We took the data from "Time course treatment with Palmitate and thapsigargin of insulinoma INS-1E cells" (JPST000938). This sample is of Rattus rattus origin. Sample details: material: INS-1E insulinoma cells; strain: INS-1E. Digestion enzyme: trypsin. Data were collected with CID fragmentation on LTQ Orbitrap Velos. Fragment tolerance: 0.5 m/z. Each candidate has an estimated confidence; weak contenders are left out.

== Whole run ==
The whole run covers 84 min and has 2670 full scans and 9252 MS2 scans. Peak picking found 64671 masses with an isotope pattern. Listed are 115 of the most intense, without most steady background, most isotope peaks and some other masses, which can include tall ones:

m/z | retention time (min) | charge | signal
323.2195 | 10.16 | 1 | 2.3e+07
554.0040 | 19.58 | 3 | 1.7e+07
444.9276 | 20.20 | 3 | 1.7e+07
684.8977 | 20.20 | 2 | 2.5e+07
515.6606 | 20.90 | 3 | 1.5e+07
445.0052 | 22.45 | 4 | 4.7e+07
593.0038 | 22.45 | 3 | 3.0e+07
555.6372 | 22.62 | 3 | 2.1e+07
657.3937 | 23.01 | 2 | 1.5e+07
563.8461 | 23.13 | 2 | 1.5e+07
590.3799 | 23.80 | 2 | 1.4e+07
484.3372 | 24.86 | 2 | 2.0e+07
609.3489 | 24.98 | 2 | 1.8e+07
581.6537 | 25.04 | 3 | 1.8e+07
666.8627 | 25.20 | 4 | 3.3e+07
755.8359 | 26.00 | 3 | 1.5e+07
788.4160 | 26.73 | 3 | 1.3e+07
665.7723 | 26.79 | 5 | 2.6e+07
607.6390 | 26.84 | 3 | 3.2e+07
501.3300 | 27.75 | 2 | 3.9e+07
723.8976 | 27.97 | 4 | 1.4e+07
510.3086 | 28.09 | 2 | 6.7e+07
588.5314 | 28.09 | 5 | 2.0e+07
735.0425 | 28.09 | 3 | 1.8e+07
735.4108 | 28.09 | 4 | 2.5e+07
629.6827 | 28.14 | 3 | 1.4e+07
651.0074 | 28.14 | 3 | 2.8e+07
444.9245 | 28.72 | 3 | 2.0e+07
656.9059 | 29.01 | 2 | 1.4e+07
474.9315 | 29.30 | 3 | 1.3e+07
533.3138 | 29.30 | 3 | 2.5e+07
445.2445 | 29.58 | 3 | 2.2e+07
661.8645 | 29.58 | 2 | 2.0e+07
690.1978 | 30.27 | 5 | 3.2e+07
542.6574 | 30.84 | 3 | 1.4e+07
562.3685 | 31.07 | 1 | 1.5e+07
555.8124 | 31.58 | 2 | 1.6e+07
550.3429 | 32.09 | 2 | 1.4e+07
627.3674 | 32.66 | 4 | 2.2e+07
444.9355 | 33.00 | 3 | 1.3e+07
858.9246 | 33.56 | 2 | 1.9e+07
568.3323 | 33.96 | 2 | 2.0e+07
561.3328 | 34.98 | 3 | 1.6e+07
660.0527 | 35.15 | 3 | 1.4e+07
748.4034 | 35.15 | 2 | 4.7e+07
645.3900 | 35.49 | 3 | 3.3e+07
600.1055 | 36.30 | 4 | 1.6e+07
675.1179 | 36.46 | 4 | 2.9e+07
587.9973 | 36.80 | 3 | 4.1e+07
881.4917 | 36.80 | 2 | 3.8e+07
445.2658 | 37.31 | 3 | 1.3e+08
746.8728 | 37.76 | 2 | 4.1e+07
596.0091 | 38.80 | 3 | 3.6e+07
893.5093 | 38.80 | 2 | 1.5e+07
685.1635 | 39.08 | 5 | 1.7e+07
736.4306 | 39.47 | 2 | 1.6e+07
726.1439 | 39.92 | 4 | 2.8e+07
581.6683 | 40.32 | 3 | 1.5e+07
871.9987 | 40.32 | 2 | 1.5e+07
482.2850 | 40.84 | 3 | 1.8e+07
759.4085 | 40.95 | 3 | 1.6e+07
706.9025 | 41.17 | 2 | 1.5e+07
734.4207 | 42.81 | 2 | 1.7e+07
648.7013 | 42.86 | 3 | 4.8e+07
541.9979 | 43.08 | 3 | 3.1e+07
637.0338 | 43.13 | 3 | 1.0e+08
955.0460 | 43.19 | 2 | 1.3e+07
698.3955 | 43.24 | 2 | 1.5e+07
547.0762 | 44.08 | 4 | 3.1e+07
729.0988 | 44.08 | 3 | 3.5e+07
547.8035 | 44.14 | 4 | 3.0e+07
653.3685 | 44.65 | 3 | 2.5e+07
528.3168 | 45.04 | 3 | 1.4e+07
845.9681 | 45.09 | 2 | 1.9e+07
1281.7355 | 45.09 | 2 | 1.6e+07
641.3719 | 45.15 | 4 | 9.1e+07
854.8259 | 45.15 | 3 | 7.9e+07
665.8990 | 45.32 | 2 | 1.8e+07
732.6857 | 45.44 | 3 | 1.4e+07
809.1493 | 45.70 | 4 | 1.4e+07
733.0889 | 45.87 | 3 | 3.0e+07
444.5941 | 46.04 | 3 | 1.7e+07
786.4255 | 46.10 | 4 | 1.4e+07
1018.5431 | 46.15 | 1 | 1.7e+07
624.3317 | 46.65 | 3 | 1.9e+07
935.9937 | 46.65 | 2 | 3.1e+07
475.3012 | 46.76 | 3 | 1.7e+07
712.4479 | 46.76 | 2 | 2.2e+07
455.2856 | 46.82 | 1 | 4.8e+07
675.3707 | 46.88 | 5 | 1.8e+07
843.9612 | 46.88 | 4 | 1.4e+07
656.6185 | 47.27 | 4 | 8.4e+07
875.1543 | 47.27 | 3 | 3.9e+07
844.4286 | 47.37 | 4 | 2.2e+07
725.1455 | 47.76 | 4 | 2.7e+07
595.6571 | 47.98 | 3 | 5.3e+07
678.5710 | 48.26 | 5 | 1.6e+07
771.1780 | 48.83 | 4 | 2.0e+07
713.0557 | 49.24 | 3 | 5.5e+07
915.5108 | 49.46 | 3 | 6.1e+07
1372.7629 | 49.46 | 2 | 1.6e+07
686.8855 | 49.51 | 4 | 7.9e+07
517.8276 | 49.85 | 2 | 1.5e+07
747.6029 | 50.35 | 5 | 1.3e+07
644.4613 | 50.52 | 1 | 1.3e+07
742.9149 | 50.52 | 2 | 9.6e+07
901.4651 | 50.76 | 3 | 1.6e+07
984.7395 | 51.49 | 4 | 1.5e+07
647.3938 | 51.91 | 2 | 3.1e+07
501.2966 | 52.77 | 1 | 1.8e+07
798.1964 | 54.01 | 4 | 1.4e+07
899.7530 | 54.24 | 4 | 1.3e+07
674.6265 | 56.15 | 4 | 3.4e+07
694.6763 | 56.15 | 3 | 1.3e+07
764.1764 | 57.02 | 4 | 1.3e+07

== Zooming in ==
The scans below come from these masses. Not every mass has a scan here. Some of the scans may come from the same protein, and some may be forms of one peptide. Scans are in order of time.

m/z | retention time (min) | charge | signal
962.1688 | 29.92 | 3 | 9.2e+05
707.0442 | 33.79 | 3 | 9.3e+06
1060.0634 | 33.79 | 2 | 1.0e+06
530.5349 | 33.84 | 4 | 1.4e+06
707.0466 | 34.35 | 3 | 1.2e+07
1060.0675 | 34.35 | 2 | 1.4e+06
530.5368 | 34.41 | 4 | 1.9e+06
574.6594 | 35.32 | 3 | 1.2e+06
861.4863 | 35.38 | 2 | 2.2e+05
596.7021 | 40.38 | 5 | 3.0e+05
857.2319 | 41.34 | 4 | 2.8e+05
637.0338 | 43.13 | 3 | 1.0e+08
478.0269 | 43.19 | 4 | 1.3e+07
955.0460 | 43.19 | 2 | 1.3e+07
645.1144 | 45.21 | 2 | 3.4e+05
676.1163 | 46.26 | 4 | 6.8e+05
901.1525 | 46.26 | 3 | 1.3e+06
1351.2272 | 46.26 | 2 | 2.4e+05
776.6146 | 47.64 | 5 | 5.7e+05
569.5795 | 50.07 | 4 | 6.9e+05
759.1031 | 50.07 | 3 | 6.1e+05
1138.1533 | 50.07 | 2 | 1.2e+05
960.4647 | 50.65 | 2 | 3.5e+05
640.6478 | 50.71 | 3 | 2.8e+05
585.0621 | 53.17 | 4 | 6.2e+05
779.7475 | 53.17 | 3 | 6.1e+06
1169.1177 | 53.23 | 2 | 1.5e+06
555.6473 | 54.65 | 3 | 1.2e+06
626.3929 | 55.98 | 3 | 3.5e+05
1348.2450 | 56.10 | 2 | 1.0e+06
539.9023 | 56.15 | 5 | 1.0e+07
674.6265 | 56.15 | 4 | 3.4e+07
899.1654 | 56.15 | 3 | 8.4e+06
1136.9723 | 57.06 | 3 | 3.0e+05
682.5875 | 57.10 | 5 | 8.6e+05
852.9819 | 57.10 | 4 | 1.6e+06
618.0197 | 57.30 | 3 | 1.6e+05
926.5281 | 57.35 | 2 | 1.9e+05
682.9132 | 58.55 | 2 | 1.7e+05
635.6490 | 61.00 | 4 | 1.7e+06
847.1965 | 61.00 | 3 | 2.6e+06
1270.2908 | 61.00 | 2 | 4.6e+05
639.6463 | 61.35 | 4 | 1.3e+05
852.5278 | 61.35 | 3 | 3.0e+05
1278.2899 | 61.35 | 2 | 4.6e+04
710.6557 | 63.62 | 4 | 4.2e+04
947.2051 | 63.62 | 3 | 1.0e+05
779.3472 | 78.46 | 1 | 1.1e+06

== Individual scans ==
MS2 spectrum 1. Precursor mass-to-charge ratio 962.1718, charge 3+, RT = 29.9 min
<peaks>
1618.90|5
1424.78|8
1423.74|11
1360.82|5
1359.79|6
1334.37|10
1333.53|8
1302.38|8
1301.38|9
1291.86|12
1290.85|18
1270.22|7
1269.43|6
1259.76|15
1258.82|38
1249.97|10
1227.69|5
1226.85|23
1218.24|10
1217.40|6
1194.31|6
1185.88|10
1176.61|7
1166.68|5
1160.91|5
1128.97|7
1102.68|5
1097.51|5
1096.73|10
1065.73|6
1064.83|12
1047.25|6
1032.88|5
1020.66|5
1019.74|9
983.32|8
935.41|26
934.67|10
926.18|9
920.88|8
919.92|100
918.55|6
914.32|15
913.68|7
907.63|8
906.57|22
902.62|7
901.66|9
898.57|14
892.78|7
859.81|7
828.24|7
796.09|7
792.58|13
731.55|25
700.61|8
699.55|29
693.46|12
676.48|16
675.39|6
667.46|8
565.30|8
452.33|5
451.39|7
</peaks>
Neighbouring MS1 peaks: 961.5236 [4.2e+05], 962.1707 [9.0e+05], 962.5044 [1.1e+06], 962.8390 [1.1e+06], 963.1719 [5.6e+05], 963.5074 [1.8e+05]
Interpreted peaks:
ion	m/z
y1	451.39
y2	565.30
y3	693.46
y4	792.58
y5	906.57
y6	1019.74
y7	1166.68
y9	1423.74
b7 2+	731.55
b8 2+	796.09
b12 2+	1047.25
b13 2+	1096.73
b14 2+	1160.91
y3-H2O	675.39
y3-NH3	676.48
y5 M+1	907.63
y6 M+1	1020.66
y9 M+1	1424.78
Putative peptide: [iTRAQ8plex]-M[Dioxidation]SMK[iTRAQ8plex]EVDEQM[Oxidation]LNVQNK[iTRAQ8plex]
Probability correct: 45%
Next best: [iTRAQ8plex]-MSM[Dioxidation]K[iTRAQ8plex]EVDEQM[Oxidation]LNVQNK[iTRAQ8plex], 40%
The site of the modification is ambiguous.
Source protein: Tubulin beta-5 chain (Tubb5, P69897, Rattus norvegicus) (or a close relative)

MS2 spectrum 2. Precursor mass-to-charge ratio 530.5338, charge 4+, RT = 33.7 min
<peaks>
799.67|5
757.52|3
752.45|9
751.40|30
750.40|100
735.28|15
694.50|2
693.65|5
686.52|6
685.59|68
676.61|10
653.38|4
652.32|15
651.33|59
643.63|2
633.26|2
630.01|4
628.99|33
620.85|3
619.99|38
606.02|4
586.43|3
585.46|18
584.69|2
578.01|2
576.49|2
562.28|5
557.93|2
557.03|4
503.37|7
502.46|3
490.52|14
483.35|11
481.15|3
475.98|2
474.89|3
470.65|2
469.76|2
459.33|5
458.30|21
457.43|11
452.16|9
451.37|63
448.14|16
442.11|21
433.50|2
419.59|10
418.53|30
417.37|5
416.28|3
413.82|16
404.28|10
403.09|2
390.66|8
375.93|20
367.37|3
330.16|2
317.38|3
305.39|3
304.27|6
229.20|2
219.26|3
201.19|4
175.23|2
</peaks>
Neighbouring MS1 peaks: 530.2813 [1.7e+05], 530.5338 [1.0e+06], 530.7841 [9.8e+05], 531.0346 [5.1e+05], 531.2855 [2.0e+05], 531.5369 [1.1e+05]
Interpreted peaks:
ion	m/z
y1	175.23
y2	304.27
y3	451.37
y5	651.33
y6	750.40
y6 2+	375.93
y10 2+	578.01
b1	404.28
b3 2+	483.35
b5 2+	585.46
b6 2+	628.99
b7 2+	685.59
b8 2+	735.28
b9 2+	799.67
b6-H2O 2+	619.99
b7-H2O 2+	676.61
y5 M+1	652.32
y6 M+1	751.40
Putative peptide: [iTRAQ8plex]-VK[iTRAQ8plex]EGM[Oxidation]SIVEAM[Oxidation]ER
Probability correct: 99%
Next best: n/a
Source protein: Peptidyl-prolyl cis-trans isomerase A (Ppia, P10111, Rattus norvegicus)

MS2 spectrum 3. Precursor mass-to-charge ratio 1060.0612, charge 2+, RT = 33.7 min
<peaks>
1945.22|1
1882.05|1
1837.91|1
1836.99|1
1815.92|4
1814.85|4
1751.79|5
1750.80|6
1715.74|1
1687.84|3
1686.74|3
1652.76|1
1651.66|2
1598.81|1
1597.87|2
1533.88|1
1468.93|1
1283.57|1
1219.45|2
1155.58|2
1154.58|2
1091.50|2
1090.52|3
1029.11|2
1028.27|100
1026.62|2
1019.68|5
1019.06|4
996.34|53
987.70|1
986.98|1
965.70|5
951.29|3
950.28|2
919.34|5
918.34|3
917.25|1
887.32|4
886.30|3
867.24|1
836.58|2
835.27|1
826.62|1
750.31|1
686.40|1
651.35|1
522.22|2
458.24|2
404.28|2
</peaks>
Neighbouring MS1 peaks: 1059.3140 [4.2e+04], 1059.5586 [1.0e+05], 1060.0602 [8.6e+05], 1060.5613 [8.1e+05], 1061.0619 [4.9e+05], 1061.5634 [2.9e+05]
Interpreted peaks:
ion	m/z
y4	522.22
b1	404.28
b2	836.58
b3	965.70
b9	1597.87
b11	1815.92
b9 M+1	1598.81
Putative peptide: [iTRAQ8plex]-VK[iTRAQ8plex]EGM[Oxidation]SIVEAM[Oxidation]ER
Probability correct: 90%
Next best: n/a
Source protein: Peptidyl-prolyl cis-trans isomerase A (Ppia, P10111, Rattus norvegicus)

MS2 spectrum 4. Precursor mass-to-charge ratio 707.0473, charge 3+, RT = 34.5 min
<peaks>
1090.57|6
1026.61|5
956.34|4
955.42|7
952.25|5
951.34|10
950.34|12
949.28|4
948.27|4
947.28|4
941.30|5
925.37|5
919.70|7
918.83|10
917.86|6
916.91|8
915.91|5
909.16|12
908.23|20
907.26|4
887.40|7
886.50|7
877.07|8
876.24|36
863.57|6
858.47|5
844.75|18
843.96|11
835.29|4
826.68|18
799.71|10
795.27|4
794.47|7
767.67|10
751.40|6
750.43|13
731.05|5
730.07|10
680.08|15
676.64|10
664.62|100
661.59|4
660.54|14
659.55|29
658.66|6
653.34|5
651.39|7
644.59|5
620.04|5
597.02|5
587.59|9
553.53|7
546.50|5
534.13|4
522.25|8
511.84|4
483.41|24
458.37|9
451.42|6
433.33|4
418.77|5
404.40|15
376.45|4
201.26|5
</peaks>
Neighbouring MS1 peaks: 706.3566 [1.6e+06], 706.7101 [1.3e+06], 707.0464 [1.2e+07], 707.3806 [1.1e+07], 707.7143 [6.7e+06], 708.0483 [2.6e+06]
The same neutral mass as scan 2, in a different charge state. The peaks in common include that scan's b1, b3 2+, b9 2+, y3, y5 and y6.
Interpreted peaks:
ion	m/z
y3	451.42
y4	522.25
y5	651.39
y6	750.43
y7	863.57
y8	950.34
y12 2+	858.47
b1	404.40
b3 2+	483.41
b9 2+	799.71
b7-H2O 2+	676.64
y6 M+1	751.40
y8 M+1	951.34
Putative peptide: [iTRAQ8plex]-VK[iTRAQ8plex]EGM[Oxidation]SIVEAM[Oxidation]ER
Probability correct: 99%
Next best: n/a
Source protein: Peptidyl-prolyl cis-trans isomerase A (Ppia, P10111, Rattus norvegicus)

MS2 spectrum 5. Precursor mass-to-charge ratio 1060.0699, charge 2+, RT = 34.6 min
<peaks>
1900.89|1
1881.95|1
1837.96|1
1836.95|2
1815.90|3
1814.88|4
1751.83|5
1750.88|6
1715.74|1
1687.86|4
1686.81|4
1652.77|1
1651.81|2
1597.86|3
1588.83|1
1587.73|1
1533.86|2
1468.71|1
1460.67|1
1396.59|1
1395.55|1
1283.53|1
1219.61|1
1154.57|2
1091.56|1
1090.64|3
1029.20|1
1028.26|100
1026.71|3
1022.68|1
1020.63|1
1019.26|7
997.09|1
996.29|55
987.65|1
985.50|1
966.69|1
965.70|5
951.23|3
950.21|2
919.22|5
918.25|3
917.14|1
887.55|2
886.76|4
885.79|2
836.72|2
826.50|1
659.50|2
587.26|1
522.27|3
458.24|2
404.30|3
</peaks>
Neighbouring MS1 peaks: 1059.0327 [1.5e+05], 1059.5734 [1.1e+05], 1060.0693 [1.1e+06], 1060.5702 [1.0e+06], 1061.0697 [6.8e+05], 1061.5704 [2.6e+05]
The same precursor as scan 3. The peaks in common include that scan's b1, b2, b3, b9 and y4.
Interpreted peaks:
ion	m/z
y4	522.27
b1	404.30
b2	836.72
b3	965.70
b4	1022.68
b9	1597.86
b10-NH3	1651.81
b3 M+1	966.69
b10-NH3 M+1	1652.77
Putative peptide: [iTRAQ8plex]-VK[iTRAQ8plex]EGM[Oxidation]SIVEAM[Oxidation]ER
Probability correct: 90%
Next best: n/a
Source protein: Peptidyl-prolyl cis-trans isomerase A (Ppia, P10111, Rattus norvegicus)

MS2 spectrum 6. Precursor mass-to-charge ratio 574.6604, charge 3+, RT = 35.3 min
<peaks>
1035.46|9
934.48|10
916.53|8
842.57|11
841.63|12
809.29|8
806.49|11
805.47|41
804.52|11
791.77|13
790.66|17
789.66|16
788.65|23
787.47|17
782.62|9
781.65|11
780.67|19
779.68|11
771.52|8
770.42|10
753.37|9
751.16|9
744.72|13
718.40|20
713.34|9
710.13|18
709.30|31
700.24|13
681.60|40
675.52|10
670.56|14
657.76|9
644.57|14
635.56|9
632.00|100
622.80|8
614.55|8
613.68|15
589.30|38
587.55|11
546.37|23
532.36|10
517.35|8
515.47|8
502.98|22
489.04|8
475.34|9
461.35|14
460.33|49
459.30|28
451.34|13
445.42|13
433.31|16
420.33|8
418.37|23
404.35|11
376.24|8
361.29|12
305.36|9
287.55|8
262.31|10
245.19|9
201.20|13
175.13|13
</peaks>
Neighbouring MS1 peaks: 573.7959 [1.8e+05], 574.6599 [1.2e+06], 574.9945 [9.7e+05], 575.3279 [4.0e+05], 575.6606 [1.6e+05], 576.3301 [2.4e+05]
Interpreted peaks:
ion	m/z
y1	175.13
y2	262.31
y3	361.29
y4	460.33
y5	589.30
y6	718.40
y7	805.47
y8	934.48
y9	1035.46
b1	418.37
b4	788.65
b6 2+	502.98
b8 2+	632.00
b9 2+	681.60
y2-NH3	245.19
y8-H2O	916.53
b8-H2O 2+	622.80
a2	546.37
y4 M+1	461.35
y7 M+1	806.49
Putative peptide: [iTRAQ8plex]-LRITESEEVVSR
Probability correct: 99%
Next best: n/a
Source protein: Prelamin-A/C (Lmna, P48679, Rattus norvegicus)

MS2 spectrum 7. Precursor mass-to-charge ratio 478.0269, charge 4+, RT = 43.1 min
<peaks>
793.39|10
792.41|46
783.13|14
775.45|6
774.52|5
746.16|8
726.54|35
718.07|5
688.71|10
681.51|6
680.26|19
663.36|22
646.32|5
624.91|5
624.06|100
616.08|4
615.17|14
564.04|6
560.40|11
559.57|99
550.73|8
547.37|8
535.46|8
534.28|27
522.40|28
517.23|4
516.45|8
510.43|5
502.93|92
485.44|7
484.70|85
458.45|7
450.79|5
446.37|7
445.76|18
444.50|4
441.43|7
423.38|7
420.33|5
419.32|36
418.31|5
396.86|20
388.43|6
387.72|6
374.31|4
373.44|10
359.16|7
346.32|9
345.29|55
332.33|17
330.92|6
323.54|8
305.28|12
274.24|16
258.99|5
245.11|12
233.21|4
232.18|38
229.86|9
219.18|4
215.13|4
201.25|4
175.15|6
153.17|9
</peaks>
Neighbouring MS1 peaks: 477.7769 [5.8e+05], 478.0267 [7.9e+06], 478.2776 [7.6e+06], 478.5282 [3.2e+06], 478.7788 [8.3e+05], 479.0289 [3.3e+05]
Interpreted peaks:
ion	m/z
y1	175.15
y2	232.18
y3	345.29
y4	458.45
y4 2+	229.86
y5 2+	445.76
y6 2+	502.93
y7 2+	559.57
y7 3+	373.44
y8 2+	624.06
y9 2+	688.71
y10 2+	746.16
b1	419.32
b2	534.28
b3	663.36
b3 2+	332.33
b4	792.41
b4 2+	396.86
b6 2+	510.43
b7 2+	726.54
b8 2+	783.13
y2-NH3	215.13
b3-NH3	646.32
b1 M+1	420.33
b2 M+1	535.46
b4 M+1	793.39
Putative peptide: [iTRAQ8plex]-NDEELNK[iTRAQ8plex]LLGR
Probability correct: 99%
Next best: n/a
Source protein: Histone H2A type 1-C (P0C169, Rattus norvegicus) (or a close relative)

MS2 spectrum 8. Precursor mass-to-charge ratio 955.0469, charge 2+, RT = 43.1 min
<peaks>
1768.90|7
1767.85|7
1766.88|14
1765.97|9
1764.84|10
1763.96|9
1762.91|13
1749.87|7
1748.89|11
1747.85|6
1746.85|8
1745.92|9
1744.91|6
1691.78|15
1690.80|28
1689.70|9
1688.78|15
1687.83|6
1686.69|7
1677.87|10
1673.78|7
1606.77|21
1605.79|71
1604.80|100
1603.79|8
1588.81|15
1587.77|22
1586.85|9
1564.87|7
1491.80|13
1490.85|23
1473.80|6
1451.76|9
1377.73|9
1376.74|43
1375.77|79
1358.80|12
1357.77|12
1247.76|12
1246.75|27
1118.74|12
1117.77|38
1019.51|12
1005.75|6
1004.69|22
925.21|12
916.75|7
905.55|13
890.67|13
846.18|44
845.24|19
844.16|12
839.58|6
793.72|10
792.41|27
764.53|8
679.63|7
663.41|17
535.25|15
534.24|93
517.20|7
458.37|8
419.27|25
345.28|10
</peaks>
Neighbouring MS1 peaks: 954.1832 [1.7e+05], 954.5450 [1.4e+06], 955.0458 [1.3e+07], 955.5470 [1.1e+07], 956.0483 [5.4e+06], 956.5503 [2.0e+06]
The same neutral mass as scan 7, in a different charge state and at about the same time. Recurring here: scan 7's b1, b2, b3, b4, y3 and y4.
Interpreted peaks:
ion	m/z
y3	345.28
y4	458.37
y5	890.67
y6	1004.69
y7	1117.77
y8	1246.75
y9	1375.77
y10	1490.85
b1	419.27
b2	534.24
b3	663.41
b4	792.41
b5	905.55
b6	1019.51
b7	1451.76
b8	1564.87
b9	1677.87
b9 2+	839.58
y9-H2O	1357.77
y9-NH3	1358.80
y9-H2O 2+	679.63
y10-NH3	1473.80
b2-NH3	517.20
a4	764.53
b2 M+1	535.25
y6 M+1	1005.75
y7 M+1	1118.74
y8 M+1	1247.76
y9 M+1	1376.74
y10 M+1	1491.80
Putative peptide: [iTRAQ8plex]-NDEELNK[iTRAQ8plex]LLGR
Probability correct: 99%
Next best: n/a
Source protein: Histone H2A type 1-C (P0C169, Rattus norvegicus) (or a close relative)

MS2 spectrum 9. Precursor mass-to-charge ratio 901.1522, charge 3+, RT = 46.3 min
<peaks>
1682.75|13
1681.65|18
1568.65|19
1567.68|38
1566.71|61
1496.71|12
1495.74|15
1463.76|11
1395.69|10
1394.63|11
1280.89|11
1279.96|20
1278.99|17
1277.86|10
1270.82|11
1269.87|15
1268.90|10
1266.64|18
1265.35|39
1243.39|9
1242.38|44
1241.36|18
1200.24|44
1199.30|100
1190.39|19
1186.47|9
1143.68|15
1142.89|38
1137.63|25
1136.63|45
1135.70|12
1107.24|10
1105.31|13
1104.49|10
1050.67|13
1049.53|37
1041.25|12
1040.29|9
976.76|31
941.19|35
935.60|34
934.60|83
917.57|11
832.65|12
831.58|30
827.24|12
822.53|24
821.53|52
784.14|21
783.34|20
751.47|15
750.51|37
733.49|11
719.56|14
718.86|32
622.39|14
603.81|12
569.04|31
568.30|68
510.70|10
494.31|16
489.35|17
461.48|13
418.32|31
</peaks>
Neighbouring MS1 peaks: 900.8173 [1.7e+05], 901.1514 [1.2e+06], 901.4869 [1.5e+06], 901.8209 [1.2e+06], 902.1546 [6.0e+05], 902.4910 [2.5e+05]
Interpreted peaks:
ion	m/z
y4	494.31
y5	622.39
y6	750.51
y7	821.53
y8	934.60
y9	1049.53
y10	1136.63
y10 2+	569.04
y12	1394.63
y13	1495.74
y14	1566.71
y14 2+	784.14
y15	1681.65
y17 2+	1107.24
y18 2+	1142.89
b1	418.32
b2	489.35
b5	1135.70
b6 2+	603.81
b8 2+	718.86
b10 2+	827.24
b12 2+	941.19
b13 2+	976.76
b15 2+	1104.49
b16 2+	1186.47
y6-NH3	733.49
y8-NH3	917.57
b3 2+ or a2	461.48
y6 M+1	751.47
y7 M+1	822.53
y8 M+1	935.60
y9 M+1	1050.67
y10 M+1	1137.63
y12 M+1	1395.69
y13 M+1	1496.71
y14 M+1	1567.68
y15 M+1	1682.75
Putative peptide: [iTRAQ8plex]-LAK[iTRAQ8plex]VDATEESDLAQQYGVR
Probability correct: 99%
Next best: n/a
Source protein: Protein disulfide-isomerase (P4hb, P04785, Rattus norvegicus)

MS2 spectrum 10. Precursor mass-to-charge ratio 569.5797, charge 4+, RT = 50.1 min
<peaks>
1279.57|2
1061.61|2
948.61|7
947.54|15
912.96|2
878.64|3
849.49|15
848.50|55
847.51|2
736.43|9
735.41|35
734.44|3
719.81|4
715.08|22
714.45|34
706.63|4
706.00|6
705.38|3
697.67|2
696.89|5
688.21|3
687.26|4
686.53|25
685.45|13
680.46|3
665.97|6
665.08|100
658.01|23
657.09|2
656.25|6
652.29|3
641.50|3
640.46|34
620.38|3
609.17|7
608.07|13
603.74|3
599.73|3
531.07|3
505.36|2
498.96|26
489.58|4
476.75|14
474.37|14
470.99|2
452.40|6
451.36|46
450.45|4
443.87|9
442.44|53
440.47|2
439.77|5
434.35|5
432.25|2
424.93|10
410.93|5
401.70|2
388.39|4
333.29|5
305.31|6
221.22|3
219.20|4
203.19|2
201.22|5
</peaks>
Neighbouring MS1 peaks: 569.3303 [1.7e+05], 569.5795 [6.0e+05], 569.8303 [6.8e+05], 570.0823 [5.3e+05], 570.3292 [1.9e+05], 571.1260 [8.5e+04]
Interpreted peaks:
ion	m/z
y1	451.36
y2 2+	442.44
y3 2+	498.96
y4 2+	608.07
y5 2+	665.08
y5 3+	443.87
y6 2+	714.45
y6 3+	476.75
b2	505.36
b3	620.38
b4	735.41
b5	848.50
b5 2+	424.93
b6	947.54
b6 2+	474.37
b7	1061.61
b8	1279.57
b8 2+	640.46
b9 2+	696.89
y1 M+1	452.40
b4 M+1	736.43
b5 M+1	849.49
b6 M+1	948.61
Putative peptide: [iTRAQ8plex]-EADDIVNW[Dioxidation]LK[iTRAQ8plex]K[iTRAQ8plex]
Probability correct: 90%
Next best: n/a
Source protein: Protein disulfide-isomerase (P4hb, P04785, Rattus norvegicus)

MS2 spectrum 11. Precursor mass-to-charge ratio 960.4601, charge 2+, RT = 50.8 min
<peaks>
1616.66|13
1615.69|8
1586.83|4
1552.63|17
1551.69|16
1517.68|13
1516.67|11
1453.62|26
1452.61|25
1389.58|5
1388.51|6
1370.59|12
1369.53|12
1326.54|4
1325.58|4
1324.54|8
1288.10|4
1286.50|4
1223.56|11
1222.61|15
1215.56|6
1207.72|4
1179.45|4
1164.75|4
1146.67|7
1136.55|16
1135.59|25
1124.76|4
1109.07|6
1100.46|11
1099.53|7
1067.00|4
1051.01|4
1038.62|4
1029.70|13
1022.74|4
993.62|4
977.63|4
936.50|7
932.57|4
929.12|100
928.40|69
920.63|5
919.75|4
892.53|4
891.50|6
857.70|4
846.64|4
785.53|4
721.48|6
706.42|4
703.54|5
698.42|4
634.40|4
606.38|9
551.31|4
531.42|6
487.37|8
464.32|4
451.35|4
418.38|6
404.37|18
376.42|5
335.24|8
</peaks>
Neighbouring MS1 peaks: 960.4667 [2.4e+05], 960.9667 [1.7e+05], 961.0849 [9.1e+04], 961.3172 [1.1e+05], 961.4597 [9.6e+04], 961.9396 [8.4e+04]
Interpreted peaks:
ion	m/z
y2	335.24
y3	464.32
y5	706.42
y7	891.50
y8	1038.62
y9	1135.59
y10	1222.61
y11	1369.53
y12	1516.67
b1	404.37
b2	551.31
b3	698.42
b4	785.53
b6	1029.70
a1	376.42
y7 M+1	892.53
y9 M+1	1136.55
y10 M+1	1223.56
y11 M+1	1370.59
Putative peptide: [iTRAQ8plex]-VM[Oxidation]FSPFGQIEEC[Carbamidomethyl]R
Probability correct: 99%
Next best: n/a
Source protein: CUGBP Elav-like family member 2 (Celf2, Q792H5, Rattus norvegicus)

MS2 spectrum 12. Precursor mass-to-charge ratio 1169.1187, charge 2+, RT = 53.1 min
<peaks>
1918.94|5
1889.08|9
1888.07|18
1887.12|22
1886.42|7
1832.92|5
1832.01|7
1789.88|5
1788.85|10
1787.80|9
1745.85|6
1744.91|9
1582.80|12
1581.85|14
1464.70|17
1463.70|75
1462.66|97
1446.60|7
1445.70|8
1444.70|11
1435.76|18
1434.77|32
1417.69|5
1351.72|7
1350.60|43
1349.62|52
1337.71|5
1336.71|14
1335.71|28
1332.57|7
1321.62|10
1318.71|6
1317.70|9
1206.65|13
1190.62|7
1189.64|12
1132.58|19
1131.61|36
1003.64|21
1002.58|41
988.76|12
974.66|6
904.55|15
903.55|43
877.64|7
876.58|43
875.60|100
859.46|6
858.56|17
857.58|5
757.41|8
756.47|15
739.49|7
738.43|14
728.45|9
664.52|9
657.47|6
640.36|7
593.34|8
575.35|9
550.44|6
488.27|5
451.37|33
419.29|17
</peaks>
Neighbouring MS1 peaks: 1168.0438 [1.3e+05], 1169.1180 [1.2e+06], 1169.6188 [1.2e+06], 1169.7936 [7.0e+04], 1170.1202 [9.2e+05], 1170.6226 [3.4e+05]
Interpreted peaks:
ion	m/z
y1	451.37
y2	550.44
y3	664.52
y5	875.60
y6	988.76
y7	1206.65
y8	1335.71
y9	1434.77
y10	1581.85
y11	1744.91
y12	1832.01
y13	1918.94
b1	419.29
b3	593.34
b4	756.47
b5	903.55
b6	1002.58
b7	1131.61
b8	1349.62
b9	1462.66
b12	1787.80
b13	1887.12
y5-H2O	857.58
y5-NH3	858.56
y7-NH3	1189.64
y8-H2O	1317.70
y9-NH3	1417.69
b2-H2O	488.27
b3-H2O	575.35
b4-H2O	738.43
b8-NH3	1332.57
b9-H2O	1444.70
a4	728.45
a6	974.66
b4 M+1	757.41
y5-NH3 M+1	859.46
y5 M+1	876.58
b5 M+1	904.55
b6 M+1	1003.64
b7 M+1	1132.58
y7-NH3 M+1	1190.62
y8 M+1	1336.71
b8 M+1	1350.60
y9 M+1	1435.76
b9 M+1	1463.70
y10 M+1	1582.80
y11 M+1	1745.85
b12 M+1	1788.85
y12 M+1	1832.92
b13 M+1	1888.07
Putative peptide: [iTRAQ8plex]-NSSYFVEW[Dioxidation]IPNNVK[iTRAQ8plex]
Probability correct: 90%
Next best: n/a
Source protein: Tubulin beta-5 chain (Tubb5, P69897, Rattus norvegicus) (or a close relative)

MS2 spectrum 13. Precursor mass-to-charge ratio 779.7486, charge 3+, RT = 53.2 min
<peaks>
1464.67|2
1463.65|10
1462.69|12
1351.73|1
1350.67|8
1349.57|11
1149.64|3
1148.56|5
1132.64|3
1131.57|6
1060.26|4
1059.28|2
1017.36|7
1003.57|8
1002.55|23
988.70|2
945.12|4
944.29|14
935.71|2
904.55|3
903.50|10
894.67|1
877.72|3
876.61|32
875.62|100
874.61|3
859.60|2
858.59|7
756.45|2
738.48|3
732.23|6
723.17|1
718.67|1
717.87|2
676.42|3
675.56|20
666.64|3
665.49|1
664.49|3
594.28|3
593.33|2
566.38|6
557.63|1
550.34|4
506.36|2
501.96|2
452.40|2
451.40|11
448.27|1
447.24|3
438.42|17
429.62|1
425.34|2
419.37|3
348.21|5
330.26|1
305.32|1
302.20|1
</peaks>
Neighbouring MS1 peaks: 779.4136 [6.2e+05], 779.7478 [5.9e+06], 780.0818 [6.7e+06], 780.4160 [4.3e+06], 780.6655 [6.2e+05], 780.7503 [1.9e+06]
The same neutral mass as scan 12, in a different charge state and at about the same time. The peaks in common include that scan's b6, b7, b8, b9, y1, y2, y3 and y5.
Interpreted peaks:
ion	m/z
y1	451.40
y2	550.34
y3	664.49
y5	875.62
y5 2+	438.42
b1	419.37
b5	903.50
b6	1002.55
b7	1131.57
b7 2+	566.38
b8	1349.57
b8 2+	675.56
b9	1462.69
b9 2+	732.23
b13 2+	944.29
y5-NH3	858.59
b4-H2O	738.48
y1 M+1	452.40
y3 M+1	665.49
y5-NH3 M+1	859.60
y5 M+1	876.61
b5 M+1	904.55
b6 M+1	1003.57
b7 M+1	1132.64
b8 M+1	1350.67
b9 M+1	1463.65
Putative peptide: [iTRAQ8plex]-NSSYFVEW[Dioxidation]IPNNVK[iTRAQ8plex]
Probability correct: 90%
Next best: n/a
Source protein: Tubulin beta-5 chain (Tubb5, P69897, Rattus norvegicus) (or a close relative)

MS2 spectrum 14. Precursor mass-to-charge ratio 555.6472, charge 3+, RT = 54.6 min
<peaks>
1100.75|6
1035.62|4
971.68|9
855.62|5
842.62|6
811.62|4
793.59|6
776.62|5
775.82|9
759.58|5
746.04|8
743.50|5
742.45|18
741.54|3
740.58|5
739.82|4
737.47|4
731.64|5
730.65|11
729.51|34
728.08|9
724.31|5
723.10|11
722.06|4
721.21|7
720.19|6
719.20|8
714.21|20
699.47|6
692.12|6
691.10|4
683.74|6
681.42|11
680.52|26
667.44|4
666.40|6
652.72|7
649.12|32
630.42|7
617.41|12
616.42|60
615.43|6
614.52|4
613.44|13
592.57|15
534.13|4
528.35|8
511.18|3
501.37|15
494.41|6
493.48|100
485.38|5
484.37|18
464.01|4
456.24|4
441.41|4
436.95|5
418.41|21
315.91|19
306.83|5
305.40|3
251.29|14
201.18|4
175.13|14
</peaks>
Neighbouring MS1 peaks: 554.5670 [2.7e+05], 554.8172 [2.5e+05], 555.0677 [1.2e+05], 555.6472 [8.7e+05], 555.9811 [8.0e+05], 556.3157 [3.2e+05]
Interpreted peaks:
ion	m/z
y1	175.13
y4	501.37
y4 2+	251.29
y5	630.42
y5 2+	315.91
y6	759.58
y7 2+	436.95
y8 2+	493.48
y9	1100.75
b1	418.41
b3	680.52
b4	793.59
b6	1035.62
b10 2+	746.04
y5-NH3	613.44
y6-NH3	742.45
y4-NH3 or y8-H2O 2+	484.37
y5-NH3 M+1	614.52
b3 M+1	681.42
y6-NH3 M+1	743.50
Putative peptide: [iTRAQ8plex]-LM[Oxidation]DLLEEGLRR
Probability correct: 99%
Next best: n/a
Source protein: Arginine--tRNA ligase, cytoplasmic (Rars1, P40329, Rattus norvegicus)

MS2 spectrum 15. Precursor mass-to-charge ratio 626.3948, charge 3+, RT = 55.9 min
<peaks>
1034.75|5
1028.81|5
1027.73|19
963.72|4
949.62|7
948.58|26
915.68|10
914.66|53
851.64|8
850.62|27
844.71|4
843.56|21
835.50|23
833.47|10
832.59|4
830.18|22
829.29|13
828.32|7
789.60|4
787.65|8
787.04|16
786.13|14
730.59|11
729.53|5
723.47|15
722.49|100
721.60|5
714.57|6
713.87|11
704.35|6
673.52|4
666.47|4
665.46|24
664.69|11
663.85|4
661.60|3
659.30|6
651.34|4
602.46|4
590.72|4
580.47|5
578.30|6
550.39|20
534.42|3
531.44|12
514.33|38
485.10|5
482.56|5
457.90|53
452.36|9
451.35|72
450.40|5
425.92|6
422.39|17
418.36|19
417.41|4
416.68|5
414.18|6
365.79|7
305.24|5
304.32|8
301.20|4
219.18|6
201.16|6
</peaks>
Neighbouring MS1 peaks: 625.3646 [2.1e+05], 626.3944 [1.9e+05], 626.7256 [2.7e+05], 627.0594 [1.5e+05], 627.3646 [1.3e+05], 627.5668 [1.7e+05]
Interpreted peaks:
ion	m/z
y1	451.35
y2	550.39
y3	665.46
y4	722.49
y5	850.62
y5 2+	425.92
y6	963.72
y6 2+	482.56
y7	1034.75
b1	418.36
b2	531.44
b5	843.56
b5 2+	422.39
b6	914.66
b6 2+	457.90
b7	1027.73
b7 2+	514.33
b10 2+	664.69
b11 2+	713.87
y5-H2O	832.59
y5-NH3	833.47
b4 or y11 2+	730.59
y1 M+1	452.36
y3 M+1	666.47
y4 M+1	723.47
b5 M+1	844.71
y5 M+1	851.64
b6 M+1	915.68
b7 M+1	1028.81
Putative peptide: [iTRAQ8plex]-LIQALALQGDVK[iTRAQ8plex]
Probability correct: 99%
Next best: n/a
Source protein: Leucine-rich PPR motif-containing protein, mitochondrial (Lrpprc, Q5SGE0, Rattus norvegicus)

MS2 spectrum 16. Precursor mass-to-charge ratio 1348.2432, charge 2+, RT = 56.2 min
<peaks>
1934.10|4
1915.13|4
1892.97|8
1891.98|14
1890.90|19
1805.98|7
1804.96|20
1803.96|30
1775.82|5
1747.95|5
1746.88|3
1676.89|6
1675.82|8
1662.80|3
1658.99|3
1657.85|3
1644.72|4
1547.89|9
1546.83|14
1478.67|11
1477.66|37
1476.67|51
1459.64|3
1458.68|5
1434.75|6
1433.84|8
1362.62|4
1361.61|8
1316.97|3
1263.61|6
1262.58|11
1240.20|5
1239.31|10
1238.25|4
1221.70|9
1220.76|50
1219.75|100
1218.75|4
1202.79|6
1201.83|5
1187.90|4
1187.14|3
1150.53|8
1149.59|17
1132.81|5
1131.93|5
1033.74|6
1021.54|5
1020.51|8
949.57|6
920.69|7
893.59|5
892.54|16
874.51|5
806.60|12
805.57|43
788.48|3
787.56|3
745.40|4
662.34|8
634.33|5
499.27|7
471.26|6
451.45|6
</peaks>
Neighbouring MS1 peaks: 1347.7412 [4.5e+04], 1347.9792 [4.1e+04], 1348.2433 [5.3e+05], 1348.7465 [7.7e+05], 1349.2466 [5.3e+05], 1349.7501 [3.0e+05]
Interpreted peaks:
ion	m/z
y1	451.45
y4	805.57
y5	920.69
y6	1033.74
y8	1219.75
y10	1433.84
y11	1546.83
y12	1675.82
y13	1746.88
y14	1803.96
b2	499.27
b3	662.34
b5	892.54
b6	949.57
b7	1020.51
b8	1149.59
b9	1262.58
b10	1361.61
b11	1476.67
b13	1662.80
b14	1775.82
b15	1890.90
y4-H2O	787.56
y4-NH3	788.48
y8-H2O	1201.83
y8-NH3	1202.79
y12-H2O	1657.85
y12-NH3	1658.99
y15-H2O	1915.13
b4-H2O	745.40
b11-H2O	1458.68
b13-H2O	1644.72
a2	471.26
a3	634.33
a14	1747.95
y4 M+1	806.60
b5 M+1	893.59
b7 M+1	1021.54
b8 M+1	1150.53
y8 M+1	1220.76
b9 M+1	1263.61
b10 M+1	1362.62
y10 M+1	1434.75
b11-H2O M+1	1459.64
b11 M+1	1477.66
y11 M+1	1547.89
y12 M+1	1676.89
y14 M+1	1804.96
b15 M+1	1891.98
Putative peptide: [iTRAQ8plex]-GHYTEGAELVDSVLDVVRK[iTRAQ8plex]
Probability correct: 99%
Next best: n/a
Source protein: Tubulin beta-5 chain (Tubb5, P69897, Rattus norvegicus) (or a close relative)

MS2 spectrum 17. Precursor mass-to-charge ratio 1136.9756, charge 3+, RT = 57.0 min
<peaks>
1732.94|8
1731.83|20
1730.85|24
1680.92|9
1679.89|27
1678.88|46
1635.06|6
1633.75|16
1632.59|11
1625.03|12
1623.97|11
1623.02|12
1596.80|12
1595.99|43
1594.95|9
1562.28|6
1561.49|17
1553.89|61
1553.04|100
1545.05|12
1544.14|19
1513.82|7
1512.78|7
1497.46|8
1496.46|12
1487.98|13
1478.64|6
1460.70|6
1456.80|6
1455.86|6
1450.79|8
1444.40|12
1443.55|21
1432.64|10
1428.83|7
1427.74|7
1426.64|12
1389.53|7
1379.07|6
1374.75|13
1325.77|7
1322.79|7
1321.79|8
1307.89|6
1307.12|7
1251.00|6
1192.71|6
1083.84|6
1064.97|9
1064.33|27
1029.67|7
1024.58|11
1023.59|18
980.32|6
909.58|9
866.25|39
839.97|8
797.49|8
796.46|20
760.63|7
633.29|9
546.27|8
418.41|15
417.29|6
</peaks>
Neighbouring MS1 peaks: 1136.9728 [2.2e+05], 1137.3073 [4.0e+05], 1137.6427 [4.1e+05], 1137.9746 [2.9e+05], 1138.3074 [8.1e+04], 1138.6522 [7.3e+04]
Interpreted peaks:
ion	m/z
y3	417.29
y4	546.27
y5	633.29
y6	796.46
y7	909.58
y8	1023.59
y9	1455.86
y11	1730.85
y11 2+	866.25
y13 2+	980.32
y19 2+	1496.46
b1	418.41
b4	760.63
b5	1192.71
b6	1321.79
b7	1450.79
b9	1678.88
b9 2+	839.97
b13 2+	1251.00
b18 2+	1561.49
y18 2+ or b16 2+	1432.64
b17-H2O 2+ or y19-NH3 2+	1487.98
y6 M+1	797.49
y8 M+1	1024.58
b6 M+1	1322.79
y9 M+1	1456.80
b9 M+1	1679.89
y11 M+1	1731.83
Putative peptide: [iTRAQ8plex]-LQTLK[iTRAQ8plex]EELDFQK[iTRAQ8plex]NIYSEELR
Probability correct: 99%
Next best: n/a
Source protein: Prelamin-A/C (Lmna, P48679, Rattus norvegicus)

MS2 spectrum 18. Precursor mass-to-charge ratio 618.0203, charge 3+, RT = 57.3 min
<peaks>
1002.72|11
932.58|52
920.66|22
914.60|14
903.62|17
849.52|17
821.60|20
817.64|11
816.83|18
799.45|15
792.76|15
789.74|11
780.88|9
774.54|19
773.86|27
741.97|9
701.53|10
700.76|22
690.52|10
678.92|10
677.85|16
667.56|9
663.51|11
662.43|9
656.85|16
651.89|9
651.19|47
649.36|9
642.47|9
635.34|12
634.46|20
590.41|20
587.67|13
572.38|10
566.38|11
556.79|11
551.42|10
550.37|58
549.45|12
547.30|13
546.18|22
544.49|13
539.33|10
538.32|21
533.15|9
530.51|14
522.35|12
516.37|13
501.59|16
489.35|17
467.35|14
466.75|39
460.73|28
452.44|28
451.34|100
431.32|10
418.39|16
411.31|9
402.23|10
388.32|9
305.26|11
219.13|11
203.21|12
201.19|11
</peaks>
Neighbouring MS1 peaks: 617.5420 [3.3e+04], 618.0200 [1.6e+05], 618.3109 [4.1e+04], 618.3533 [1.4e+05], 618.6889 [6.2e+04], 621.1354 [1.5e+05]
Interpreted peaks:
ion	m/z
y4	550.37
y7 2+	418.39
y8	932.58
y8 2+	466.75
b5	821.60
b6	920.66
b10 2+	651.89
b4-H2O	690.52
y9 2+ or b2-H2O	516.37
y4 M+1	551.42
Putative peptide: [iTRAQ8plex]-TQSSLVPALTEFVR
Probability correct: 90%
Next best: n/a
Source protein: Protein CutA (Cuta, Q6MGD0, Rattus norvegicus)

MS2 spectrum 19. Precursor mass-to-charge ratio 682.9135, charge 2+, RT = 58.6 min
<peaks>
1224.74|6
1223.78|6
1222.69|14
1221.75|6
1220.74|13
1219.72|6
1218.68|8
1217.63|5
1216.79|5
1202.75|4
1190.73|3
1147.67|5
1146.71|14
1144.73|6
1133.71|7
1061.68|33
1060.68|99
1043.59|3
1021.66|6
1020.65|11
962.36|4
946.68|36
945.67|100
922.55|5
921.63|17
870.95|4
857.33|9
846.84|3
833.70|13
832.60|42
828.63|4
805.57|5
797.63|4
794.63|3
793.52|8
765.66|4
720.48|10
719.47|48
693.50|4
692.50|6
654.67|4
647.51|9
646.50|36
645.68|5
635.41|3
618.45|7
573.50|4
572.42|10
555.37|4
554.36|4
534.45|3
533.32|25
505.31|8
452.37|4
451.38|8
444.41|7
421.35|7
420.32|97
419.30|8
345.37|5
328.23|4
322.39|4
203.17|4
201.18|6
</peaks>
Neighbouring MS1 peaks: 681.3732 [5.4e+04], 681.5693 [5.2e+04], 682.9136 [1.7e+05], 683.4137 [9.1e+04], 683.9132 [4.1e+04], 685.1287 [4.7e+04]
Interpreted peaks:
ion	m/z
y3	345.37
y4	444.41
y5	572.42
y6	719.47
y7	832.60
y8	945.67
b1	420.32
b2	533.32
b3	646.50
b4	793.52
b5	921.63
b6	1020.65
b7	1133.71
b8	1190.73
y3-NH3	328.23
a2	505.31
a3	618.45
b1 M+1	421.35
b2 M+1	534.45
y5 M+1	573.50
b3 M+1	647.51
y6 M+1	720.48
b4 M+1	794.63
y7 M+1	833.70
b5 M+1	922.55
y8 M+1	946.68
b6 M+1	1021.66
Putative peptide: [iTRAQ8plex]-DLLFQVLGR
Probability correct: 99%
Next best: n/a
Source protein: Phenylalanine--tRNA ligase beta subunit (Farsb, Q68FT7, Rattus norvegicus)

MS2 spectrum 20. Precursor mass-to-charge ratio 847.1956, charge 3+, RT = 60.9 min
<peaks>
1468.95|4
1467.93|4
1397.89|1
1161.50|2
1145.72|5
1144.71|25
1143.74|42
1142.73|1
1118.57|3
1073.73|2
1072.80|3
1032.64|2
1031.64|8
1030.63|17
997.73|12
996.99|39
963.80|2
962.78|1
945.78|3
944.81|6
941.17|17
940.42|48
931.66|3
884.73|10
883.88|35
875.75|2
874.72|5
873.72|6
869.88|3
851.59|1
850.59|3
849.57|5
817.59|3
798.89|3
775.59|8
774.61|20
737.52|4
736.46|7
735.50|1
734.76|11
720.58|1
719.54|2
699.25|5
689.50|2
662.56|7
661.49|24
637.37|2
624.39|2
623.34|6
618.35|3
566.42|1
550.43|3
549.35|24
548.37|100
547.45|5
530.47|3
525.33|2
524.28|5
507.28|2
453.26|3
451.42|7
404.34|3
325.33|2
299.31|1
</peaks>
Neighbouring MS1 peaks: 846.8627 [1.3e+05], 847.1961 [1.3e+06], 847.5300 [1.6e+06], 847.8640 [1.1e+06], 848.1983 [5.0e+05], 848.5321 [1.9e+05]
Interpreted peaks:
ion	m/z
y1	451.42
y2	548.37
y3	661.49
y4	774.61
y5	873.72
y6	944.81
y7	1072.80
y10 2+	699.25
b1	404.34
b3	618.35
b4	689.50
b5	817.59
b7	931.66
b8	1030.63
b9	1143.74
b12	1467.93
b12 2+	734.76
b15 2+	883.88
b16 2+	940.42
b17 2+	996.99
y2-H2O	530.47
y2 M+1	549.35
y3 M+1	662.56
y4 M+1	775.59
y6 M+1	945.78
b8 M+1	1031.64
y7 M+1	1073.73
b9 M+1	1144.71
b12 M+1	1468.95
Putative peptide: [iTRAQ8plex]-VTIAQGGVLPNIQAVLLPK[iTRAQ8plex]
Probability correct: 99%
Next best: n/a
Source protein: Histone H2A type 1-C (P0C169, Rattus norvegicus) (or a close relative)

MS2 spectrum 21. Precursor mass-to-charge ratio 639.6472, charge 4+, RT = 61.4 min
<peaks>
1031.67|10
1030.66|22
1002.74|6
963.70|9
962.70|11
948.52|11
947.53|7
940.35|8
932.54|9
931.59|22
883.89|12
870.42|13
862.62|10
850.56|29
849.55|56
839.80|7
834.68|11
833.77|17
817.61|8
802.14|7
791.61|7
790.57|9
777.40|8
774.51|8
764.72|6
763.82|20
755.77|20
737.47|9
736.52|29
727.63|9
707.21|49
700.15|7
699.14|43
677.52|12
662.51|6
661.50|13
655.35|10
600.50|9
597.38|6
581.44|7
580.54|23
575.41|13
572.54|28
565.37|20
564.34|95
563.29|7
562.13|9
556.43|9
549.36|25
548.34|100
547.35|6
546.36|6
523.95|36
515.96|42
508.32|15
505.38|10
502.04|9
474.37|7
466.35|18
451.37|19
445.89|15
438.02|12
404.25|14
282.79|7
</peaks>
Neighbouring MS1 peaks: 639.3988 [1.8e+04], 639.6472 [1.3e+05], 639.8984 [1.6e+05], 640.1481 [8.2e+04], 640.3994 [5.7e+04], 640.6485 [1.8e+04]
Compared with scan 20, the neutral mass is about 15.99 Da heavier. Recurring here: that scan's b1, b5, b7, b8, b15 2+, b16 2+ and y1. Shifted by that mass, divided by the ion's charge: that scan's y2 to 564.34, y3 to 677.52, y4 to 790.57, y10 2+ to 707.21.
Interpreted peaks:
ion	m/z
y1	451.37
y2	564.34
y2 2+	282.79
y3	677.52
y4	790.57
y10 2+	707.21
y11 2+	763.82
y14 2+	870.42
b1	404.25
b2	505.38
b5	817.61
b7	931.59
b8	1030.66
b8 2+	515.96
b9 2+	572.54
b15 2+	883.89
b16 2+	940.35
y2-H2O	546.36
y2-NH3	547.35
b3-H2O	600.50
a4	661.50
a8	1002.74
y2 M+1	565.37
b7 M+1	932.54
b8 M+1	1031.67
Putative peptide: [iTRAQ8plex]-VTIAQGGVLPNIQAVLLP[Oxidation]K[iTRAQ8plex]
Probability correct: 85%
Next best: n/a
Source protein: Histone H2A type 1-C (P0C169, Rattus norvegicus) (or a close relative)

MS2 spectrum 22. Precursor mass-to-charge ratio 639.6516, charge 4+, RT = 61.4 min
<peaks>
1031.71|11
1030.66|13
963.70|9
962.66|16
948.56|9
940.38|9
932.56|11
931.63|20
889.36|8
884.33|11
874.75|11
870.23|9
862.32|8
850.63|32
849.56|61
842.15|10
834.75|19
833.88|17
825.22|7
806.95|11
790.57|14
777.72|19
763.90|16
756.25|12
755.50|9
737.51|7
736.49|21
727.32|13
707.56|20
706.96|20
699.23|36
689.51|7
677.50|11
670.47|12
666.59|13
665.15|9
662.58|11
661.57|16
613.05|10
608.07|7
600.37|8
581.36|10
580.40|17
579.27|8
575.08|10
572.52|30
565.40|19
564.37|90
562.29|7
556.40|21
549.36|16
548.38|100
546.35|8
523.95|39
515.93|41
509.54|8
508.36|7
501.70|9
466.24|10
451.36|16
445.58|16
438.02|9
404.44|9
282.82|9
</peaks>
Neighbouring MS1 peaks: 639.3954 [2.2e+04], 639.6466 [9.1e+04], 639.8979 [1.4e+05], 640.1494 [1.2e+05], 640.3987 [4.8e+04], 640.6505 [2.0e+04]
The same precursor as scan 21 and at about the same time. The peaks in common include that scan's b16 2+, y1, y2, y3, y4, y10 2+, y11 2+ and y14 2+.
Interpreted peaks:
ion	m/z
y1	451.36
y2	564.37
y3	677.50
y4	790.57
y5 2+	445.58
y10 2+	706.96
y11 2+	763.90
y14 2+	870.23
b1	404.44
b4	689.51
b7	931.63
b8	1030.66
b8 2+	515.93
b9 2+	572.52
b16 2+	940.38
y2-H2O	546.35
b3-H2O	600.37
b14-H2O 2+	825.22
b6 or b15-H2O 2+	874.75
y2 M+1	565.40
b7 M+1	932.56
Putative peptide: [iTRAQ8plex]-VTIAQGGVLPNIQAVLLP[Oxidation]K[iTRAQ8plex]
Probability correct: 90%
Next best: n/a
Source protein: Histone H2A type 1-C (P0C169, Rattus norvegicus) (or a close relative)

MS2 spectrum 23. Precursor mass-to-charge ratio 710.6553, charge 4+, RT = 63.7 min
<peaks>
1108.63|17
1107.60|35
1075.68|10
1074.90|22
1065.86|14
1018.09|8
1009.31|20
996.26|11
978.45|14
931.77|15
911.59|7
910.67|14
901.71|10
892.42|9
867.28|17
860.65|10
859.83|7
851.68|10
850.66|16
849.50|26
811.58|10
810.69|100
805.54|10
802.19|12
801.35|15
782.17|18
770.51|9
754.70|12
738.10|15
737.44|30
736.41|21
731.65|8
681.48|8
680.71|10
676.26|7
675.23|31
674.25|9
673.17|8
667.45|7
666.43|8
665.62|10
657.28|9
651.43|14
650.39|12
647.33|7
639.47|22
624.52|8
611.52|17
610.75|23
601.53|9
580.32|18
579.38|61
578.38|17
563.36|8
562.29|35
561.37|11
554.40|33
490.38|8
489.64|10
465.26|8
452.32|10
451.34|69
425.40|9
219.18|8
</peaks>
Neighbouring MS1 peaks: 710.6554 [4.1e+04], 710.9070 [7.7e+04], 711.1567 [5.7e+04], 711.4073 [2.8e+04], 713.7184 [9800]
Interpreted peaks:
ion	m/z
y1	451.34
y2	579.38
y4	805.54
y9 2+	675.23
y10 2+	731.65
y11 2+	782.17
y13 2+	867.28
y14 2+	931.77
y15 2+	996.26
b1	465.26
b2	578.38
b4	736.41
b5	849.50
b6	978.45
b7	1107.60
b7 2+	554.40
b14 2+	910.67
b16 2+	1018.09
b17 2+	1074.90
b3-H2O	647.33
b11-H2O 2+	737.44
b14-H2O 2+	901.71
y2-H2O or y7 2+	561.37
y12 2+ or b12 2+	810.69
y1 M+1	452.32
y2 M+1	580.32
b5 M+1	850.66
b7 M+1	1108.63
Putative peptide: [iTRAQ8plex]-C[Carbamidomethyl]LSALEELGTLQVTSQILQK[iTRAQ8plex]
Probability correct: 99%
Next best: n/a
Source protein: Hepatoma-derived growth factor-related protein 2 (Hdgfl2, Q925G1, Rattus norvegicus)

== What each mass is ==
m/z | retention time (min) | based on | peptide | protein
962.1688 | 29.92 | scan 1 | [iTRAQ8plex]-M[Dioxidation]SMK[iTRAQ8plex]EVDEQM[Oxidation]LNVQNK[iTRAQ8plex] (site uncertain) | Tubb5 (or a close relative)
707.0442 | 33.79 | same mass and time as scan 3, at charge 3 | [iTRAQ8plex]-VK[iTRAQ8plex]EGM[Oxidation]SIVEAM[Oxidation]ER | Ppia
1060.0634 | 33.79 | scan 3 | [iTRAQ8plex]-VK[iTRAQ8plex]EGM[Oxidation]SIVEAM[Oxidation]ER | Ppia
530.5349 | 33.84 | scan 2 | [iTRAQ8plex]-VK[iTRAQ8plex]EGM[Oxidation]SIVEAM[Oxidation]ER | Ppia
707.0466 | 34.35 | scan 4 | [iTRAQ8plex]-VK[iTRAQ8plex]EGM[Oxidation]SIVEAM[Oxidation]ER | Ppia
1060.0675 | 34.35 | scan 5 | [iTRAQ8plex]-VK[iTRAQ8plex]EGM[Oxidation]SIVEAM[Oxidation]ER | Ppia
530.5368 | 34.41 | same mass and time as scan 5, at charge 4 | [iTRAQ8plex]-VK[iTRAQ8plex]EGM[Oxidation]SIVEAM[Oxidation]ER | Ppia
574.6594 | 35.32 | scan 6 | [iTRAQ8plex]-LRITESEEVVSR | Lmna
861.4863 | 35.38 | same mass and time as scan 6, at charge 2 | [iTRAQ8plex]-LRITESEEVVSR | Lmna
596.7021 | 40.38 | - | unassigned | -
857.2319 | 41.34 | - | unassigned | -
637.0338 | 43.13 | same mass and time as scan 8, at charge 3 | [iTRAQ8plex]-NDEELNK[iTRAQ8plex]LLGR | Histone H2A type 1-C (P0C169) (or a close relative)
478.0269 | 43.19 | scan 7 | [iTRAQ8plex]-NDEELNK[iTRAQ8plex]LLGR | Histone H2A type 1-C (P0C169) (or a close relative)
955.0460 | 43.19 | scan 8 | [iTRAQ8plex]-NDEELNK[iTRAQ8plex]LLGR | Histone H2A type 1-C (P0C169) (or a close relative)
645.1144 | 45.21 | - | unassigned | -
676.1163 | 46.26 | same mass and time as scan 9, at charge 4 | [iTRAQ8plex]-LAK[iTRAQ8plex]VDATEESDLAQQYGVR | P4hb
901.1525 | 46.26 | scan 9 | [iTRAQ8plex]-LAK[iTRAQ8plex]VDATEESDLAQQYGVR | P4hb
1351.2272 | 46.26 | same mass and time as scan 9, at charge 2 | [iTRAQ8plex]-LAK[iTRAQ8plex]VDATEESDLAQQYGVR | P4hb
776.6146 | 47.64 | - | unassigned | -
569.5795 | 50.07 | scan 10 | [iTRAQ8plex]-EADDIVNW[Dioxidation]LK[iTRAQ8plex]K[iTRAQ8plex] | P4hb
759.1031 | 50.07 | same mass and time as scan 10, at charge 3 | [iTRAQ8plex]-EADDIVNW[Dioxidation]LK[iTRAQ8plex]K[iTRAQ8plex] | P4hb
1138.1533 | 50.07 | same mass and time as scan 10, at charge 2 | [iTRAQ8plex]-EADDIVNW[Dioxidation]LK[iTRAQ8plex]K[iTRAQ8plex] | P4hb
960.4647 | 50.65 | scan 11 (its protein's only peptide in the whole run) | [iTRAQ8plex]-VM[Oxidation]FSPFGQIEEC[Carbamidomethyl]R | Celf2 (rests on one peptide)
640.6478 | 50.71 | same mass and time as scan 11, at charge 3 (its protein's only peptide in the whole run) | [iTRAQ8plex]-VM[Oxidation]FSPFGQIEEC[Carbamidomethyl]R | Celf2 (rests on one peptide)
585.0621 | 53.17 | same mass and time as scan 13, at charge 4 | [iTRAQ8plex]-NSSYFVEW[Dioxidation]IPNNVK[iTRAQ8plex] | Tubb5 (or a close relative)
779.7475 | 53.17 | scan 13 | [iTRAQ8plex]-NSSYFVEW[Dioxidation]IPNNVK[iTRAQ8plex] | Tubb5 (or a close relative)
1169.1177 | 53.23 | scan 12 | [iTRAQ8plex]-NSSYFVEW[Dioxidation]IPNNVK[iTRAQ8plex] | Tubb5 (or a close relative)
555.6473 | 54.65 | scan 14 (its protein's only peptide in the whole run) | [iTRAQ8plex]-LM[Oxidation]DLLEEGLRR | Rars1 (rests on one peptide)
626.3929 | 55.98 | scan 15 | [iTRAQ8plex]-LIQALALQGDVK[iTRAQ8plex] | Lrpprc
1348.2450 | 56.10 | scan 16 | [iTRAQ8plex]-GHYTEGAELVDSVLDVVRK[iTRAQ8plex] | Tubb5 (or a close relative)
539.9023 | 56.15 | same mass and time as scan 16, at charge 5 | [iTRAQ8plex]-GHYTEGAELVDSVLDVVRK[iTRAQ8plex] | Tubb5 (or a close relative)
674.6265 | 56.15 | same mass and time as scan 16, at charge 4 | [iTRAQ8plex]-GHYTEGAELVDSVLDVVRK[iTRAQ8plex] | Tubb5 (or a close relative)
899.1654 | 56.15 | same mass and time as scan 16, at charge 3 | [iTRAQ8plex]-GHYTEGAELVDSVLDVVRK[iTRAQ8plex] | Tubb5 (or a close relative)
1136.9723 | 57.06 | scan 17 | [iTRAQ8plex]-LQTLK[iTRAQ8plex]EELDFQK[iTRAQ8plex]NIYSEELR | Lmna
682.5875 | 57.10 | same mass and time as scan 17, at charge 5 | [iTRAQ8plex]-LQTLK[iTRAQ8plex]EELDFQK[iTRAQ8plex]NIYSEELR | Lmna
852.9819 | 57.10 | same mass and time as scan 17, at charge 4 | [iTRAQ8plex]-LQTLK[iTRAQ8plex]EELDFQK[iTRAQ8plex]NIYSEELR | Lmna
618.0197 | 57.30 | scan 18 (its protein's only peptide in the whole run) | [iTRAQ8plex]-TQSSLVPALTEFVR | Cuta (rests on one peptide)
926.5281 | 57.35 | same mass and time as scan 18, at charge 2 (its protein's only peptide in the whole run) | [iTRAQ8plex]-TQSSLVPALTEFVR | Cuta (rests on one peptide)
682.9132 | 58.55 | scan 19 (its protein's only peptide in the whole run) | [iTRAQ8plex]-DLLFQVLGR | Farsb (rests on one peptide)
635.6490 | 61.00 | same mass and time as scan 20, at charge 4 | [iTRAQ8plex]-VTIAQGGVLPNIQAVLLPK[iTRAQ8plex] | Histone H2A type 1-C (P0C169) (or a close relative)
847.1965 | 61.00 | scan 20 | [iTRAQ8plex]-VTIAQGGVLPNIQAVLLPK[iTRAQ8plex] | Histone H2A type 1-C (P0C169) (or a close relative)
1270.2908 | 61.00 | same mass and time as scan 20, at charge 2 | [iTRAQ8plex]-VTIAQGGVLPNIQAVLLPK[iTRAQ8plex] | Histone H2A type 1-C (P0C169) (or a close relative)
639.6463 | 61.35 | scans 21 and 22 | [iTRAQ8plex]-VTIAQGGVLPNIQAVLLP[Oxidation]K[iTRAQ8plex] | Histone H2A type 1-C (P0C169) (or a close relative)
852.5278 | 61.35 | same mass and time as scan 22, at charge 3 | [iTRAQ8plex]-VTIAQGGVLPNIQAVLLP[Oxidation]K[iTRAQ8plex] | Histone H2A type 1-C (P0C169) (or a close relative)
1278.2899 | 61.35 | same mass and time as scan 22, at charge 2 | [iTRAQ8plex]-VTIAQGGVLPNIQAVLLP[Oxidation]K[iTRAQ8plex] | Histone H2A type 1-C (P0C169) (or a close relative)
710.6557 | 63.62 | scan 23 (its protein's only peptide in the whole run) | [iTRAQ8plex]-C[Carbamidomethyl]LSALEELGTLQVTSQILQK[iTRAQ8plex] | Hdgfl2 (rests on one peptide)
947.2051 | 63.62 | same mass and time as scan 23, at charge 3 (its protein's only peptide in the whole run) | [iTRAQ8plex]-C[Carbamidomethyl]LSALEELGTLQVTSQILQK[iTRAQ8plex] | Hdgfl2 (rests on one peptide)
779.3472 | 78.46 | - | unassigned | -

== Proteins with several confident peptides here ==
- Scans 1, 12, 13 and 16: 3 peptides of Tubulin beta-5 chain (Tubb5, P69897, Rattus norvegicus). These scans cover residues 104-122 and 321-350 of its 444 residues. Each could also come from a close relative.
- Scans 6 and 17: 2 peptides of Prelamin-A/C (Lmna, P48679, Rattus norvegicus). These scans cover residues 61-72 and 197-216 of its 665 residues.
- Scans 7, 8, 20, 21 and 22: 2 peptides of Histone H2A type 1-C (P0C169, Rattus norvegicus). These scans cover residues 90-119 of its 130 residues. Each could also come from a close relative.
- Scans 9 and 10: 2 peptides of Protein disulfide-isomerase (P4hb, P04785, Rattus norvegicus). These scans cover residues 81-99 and 123-133 of its 509 residues.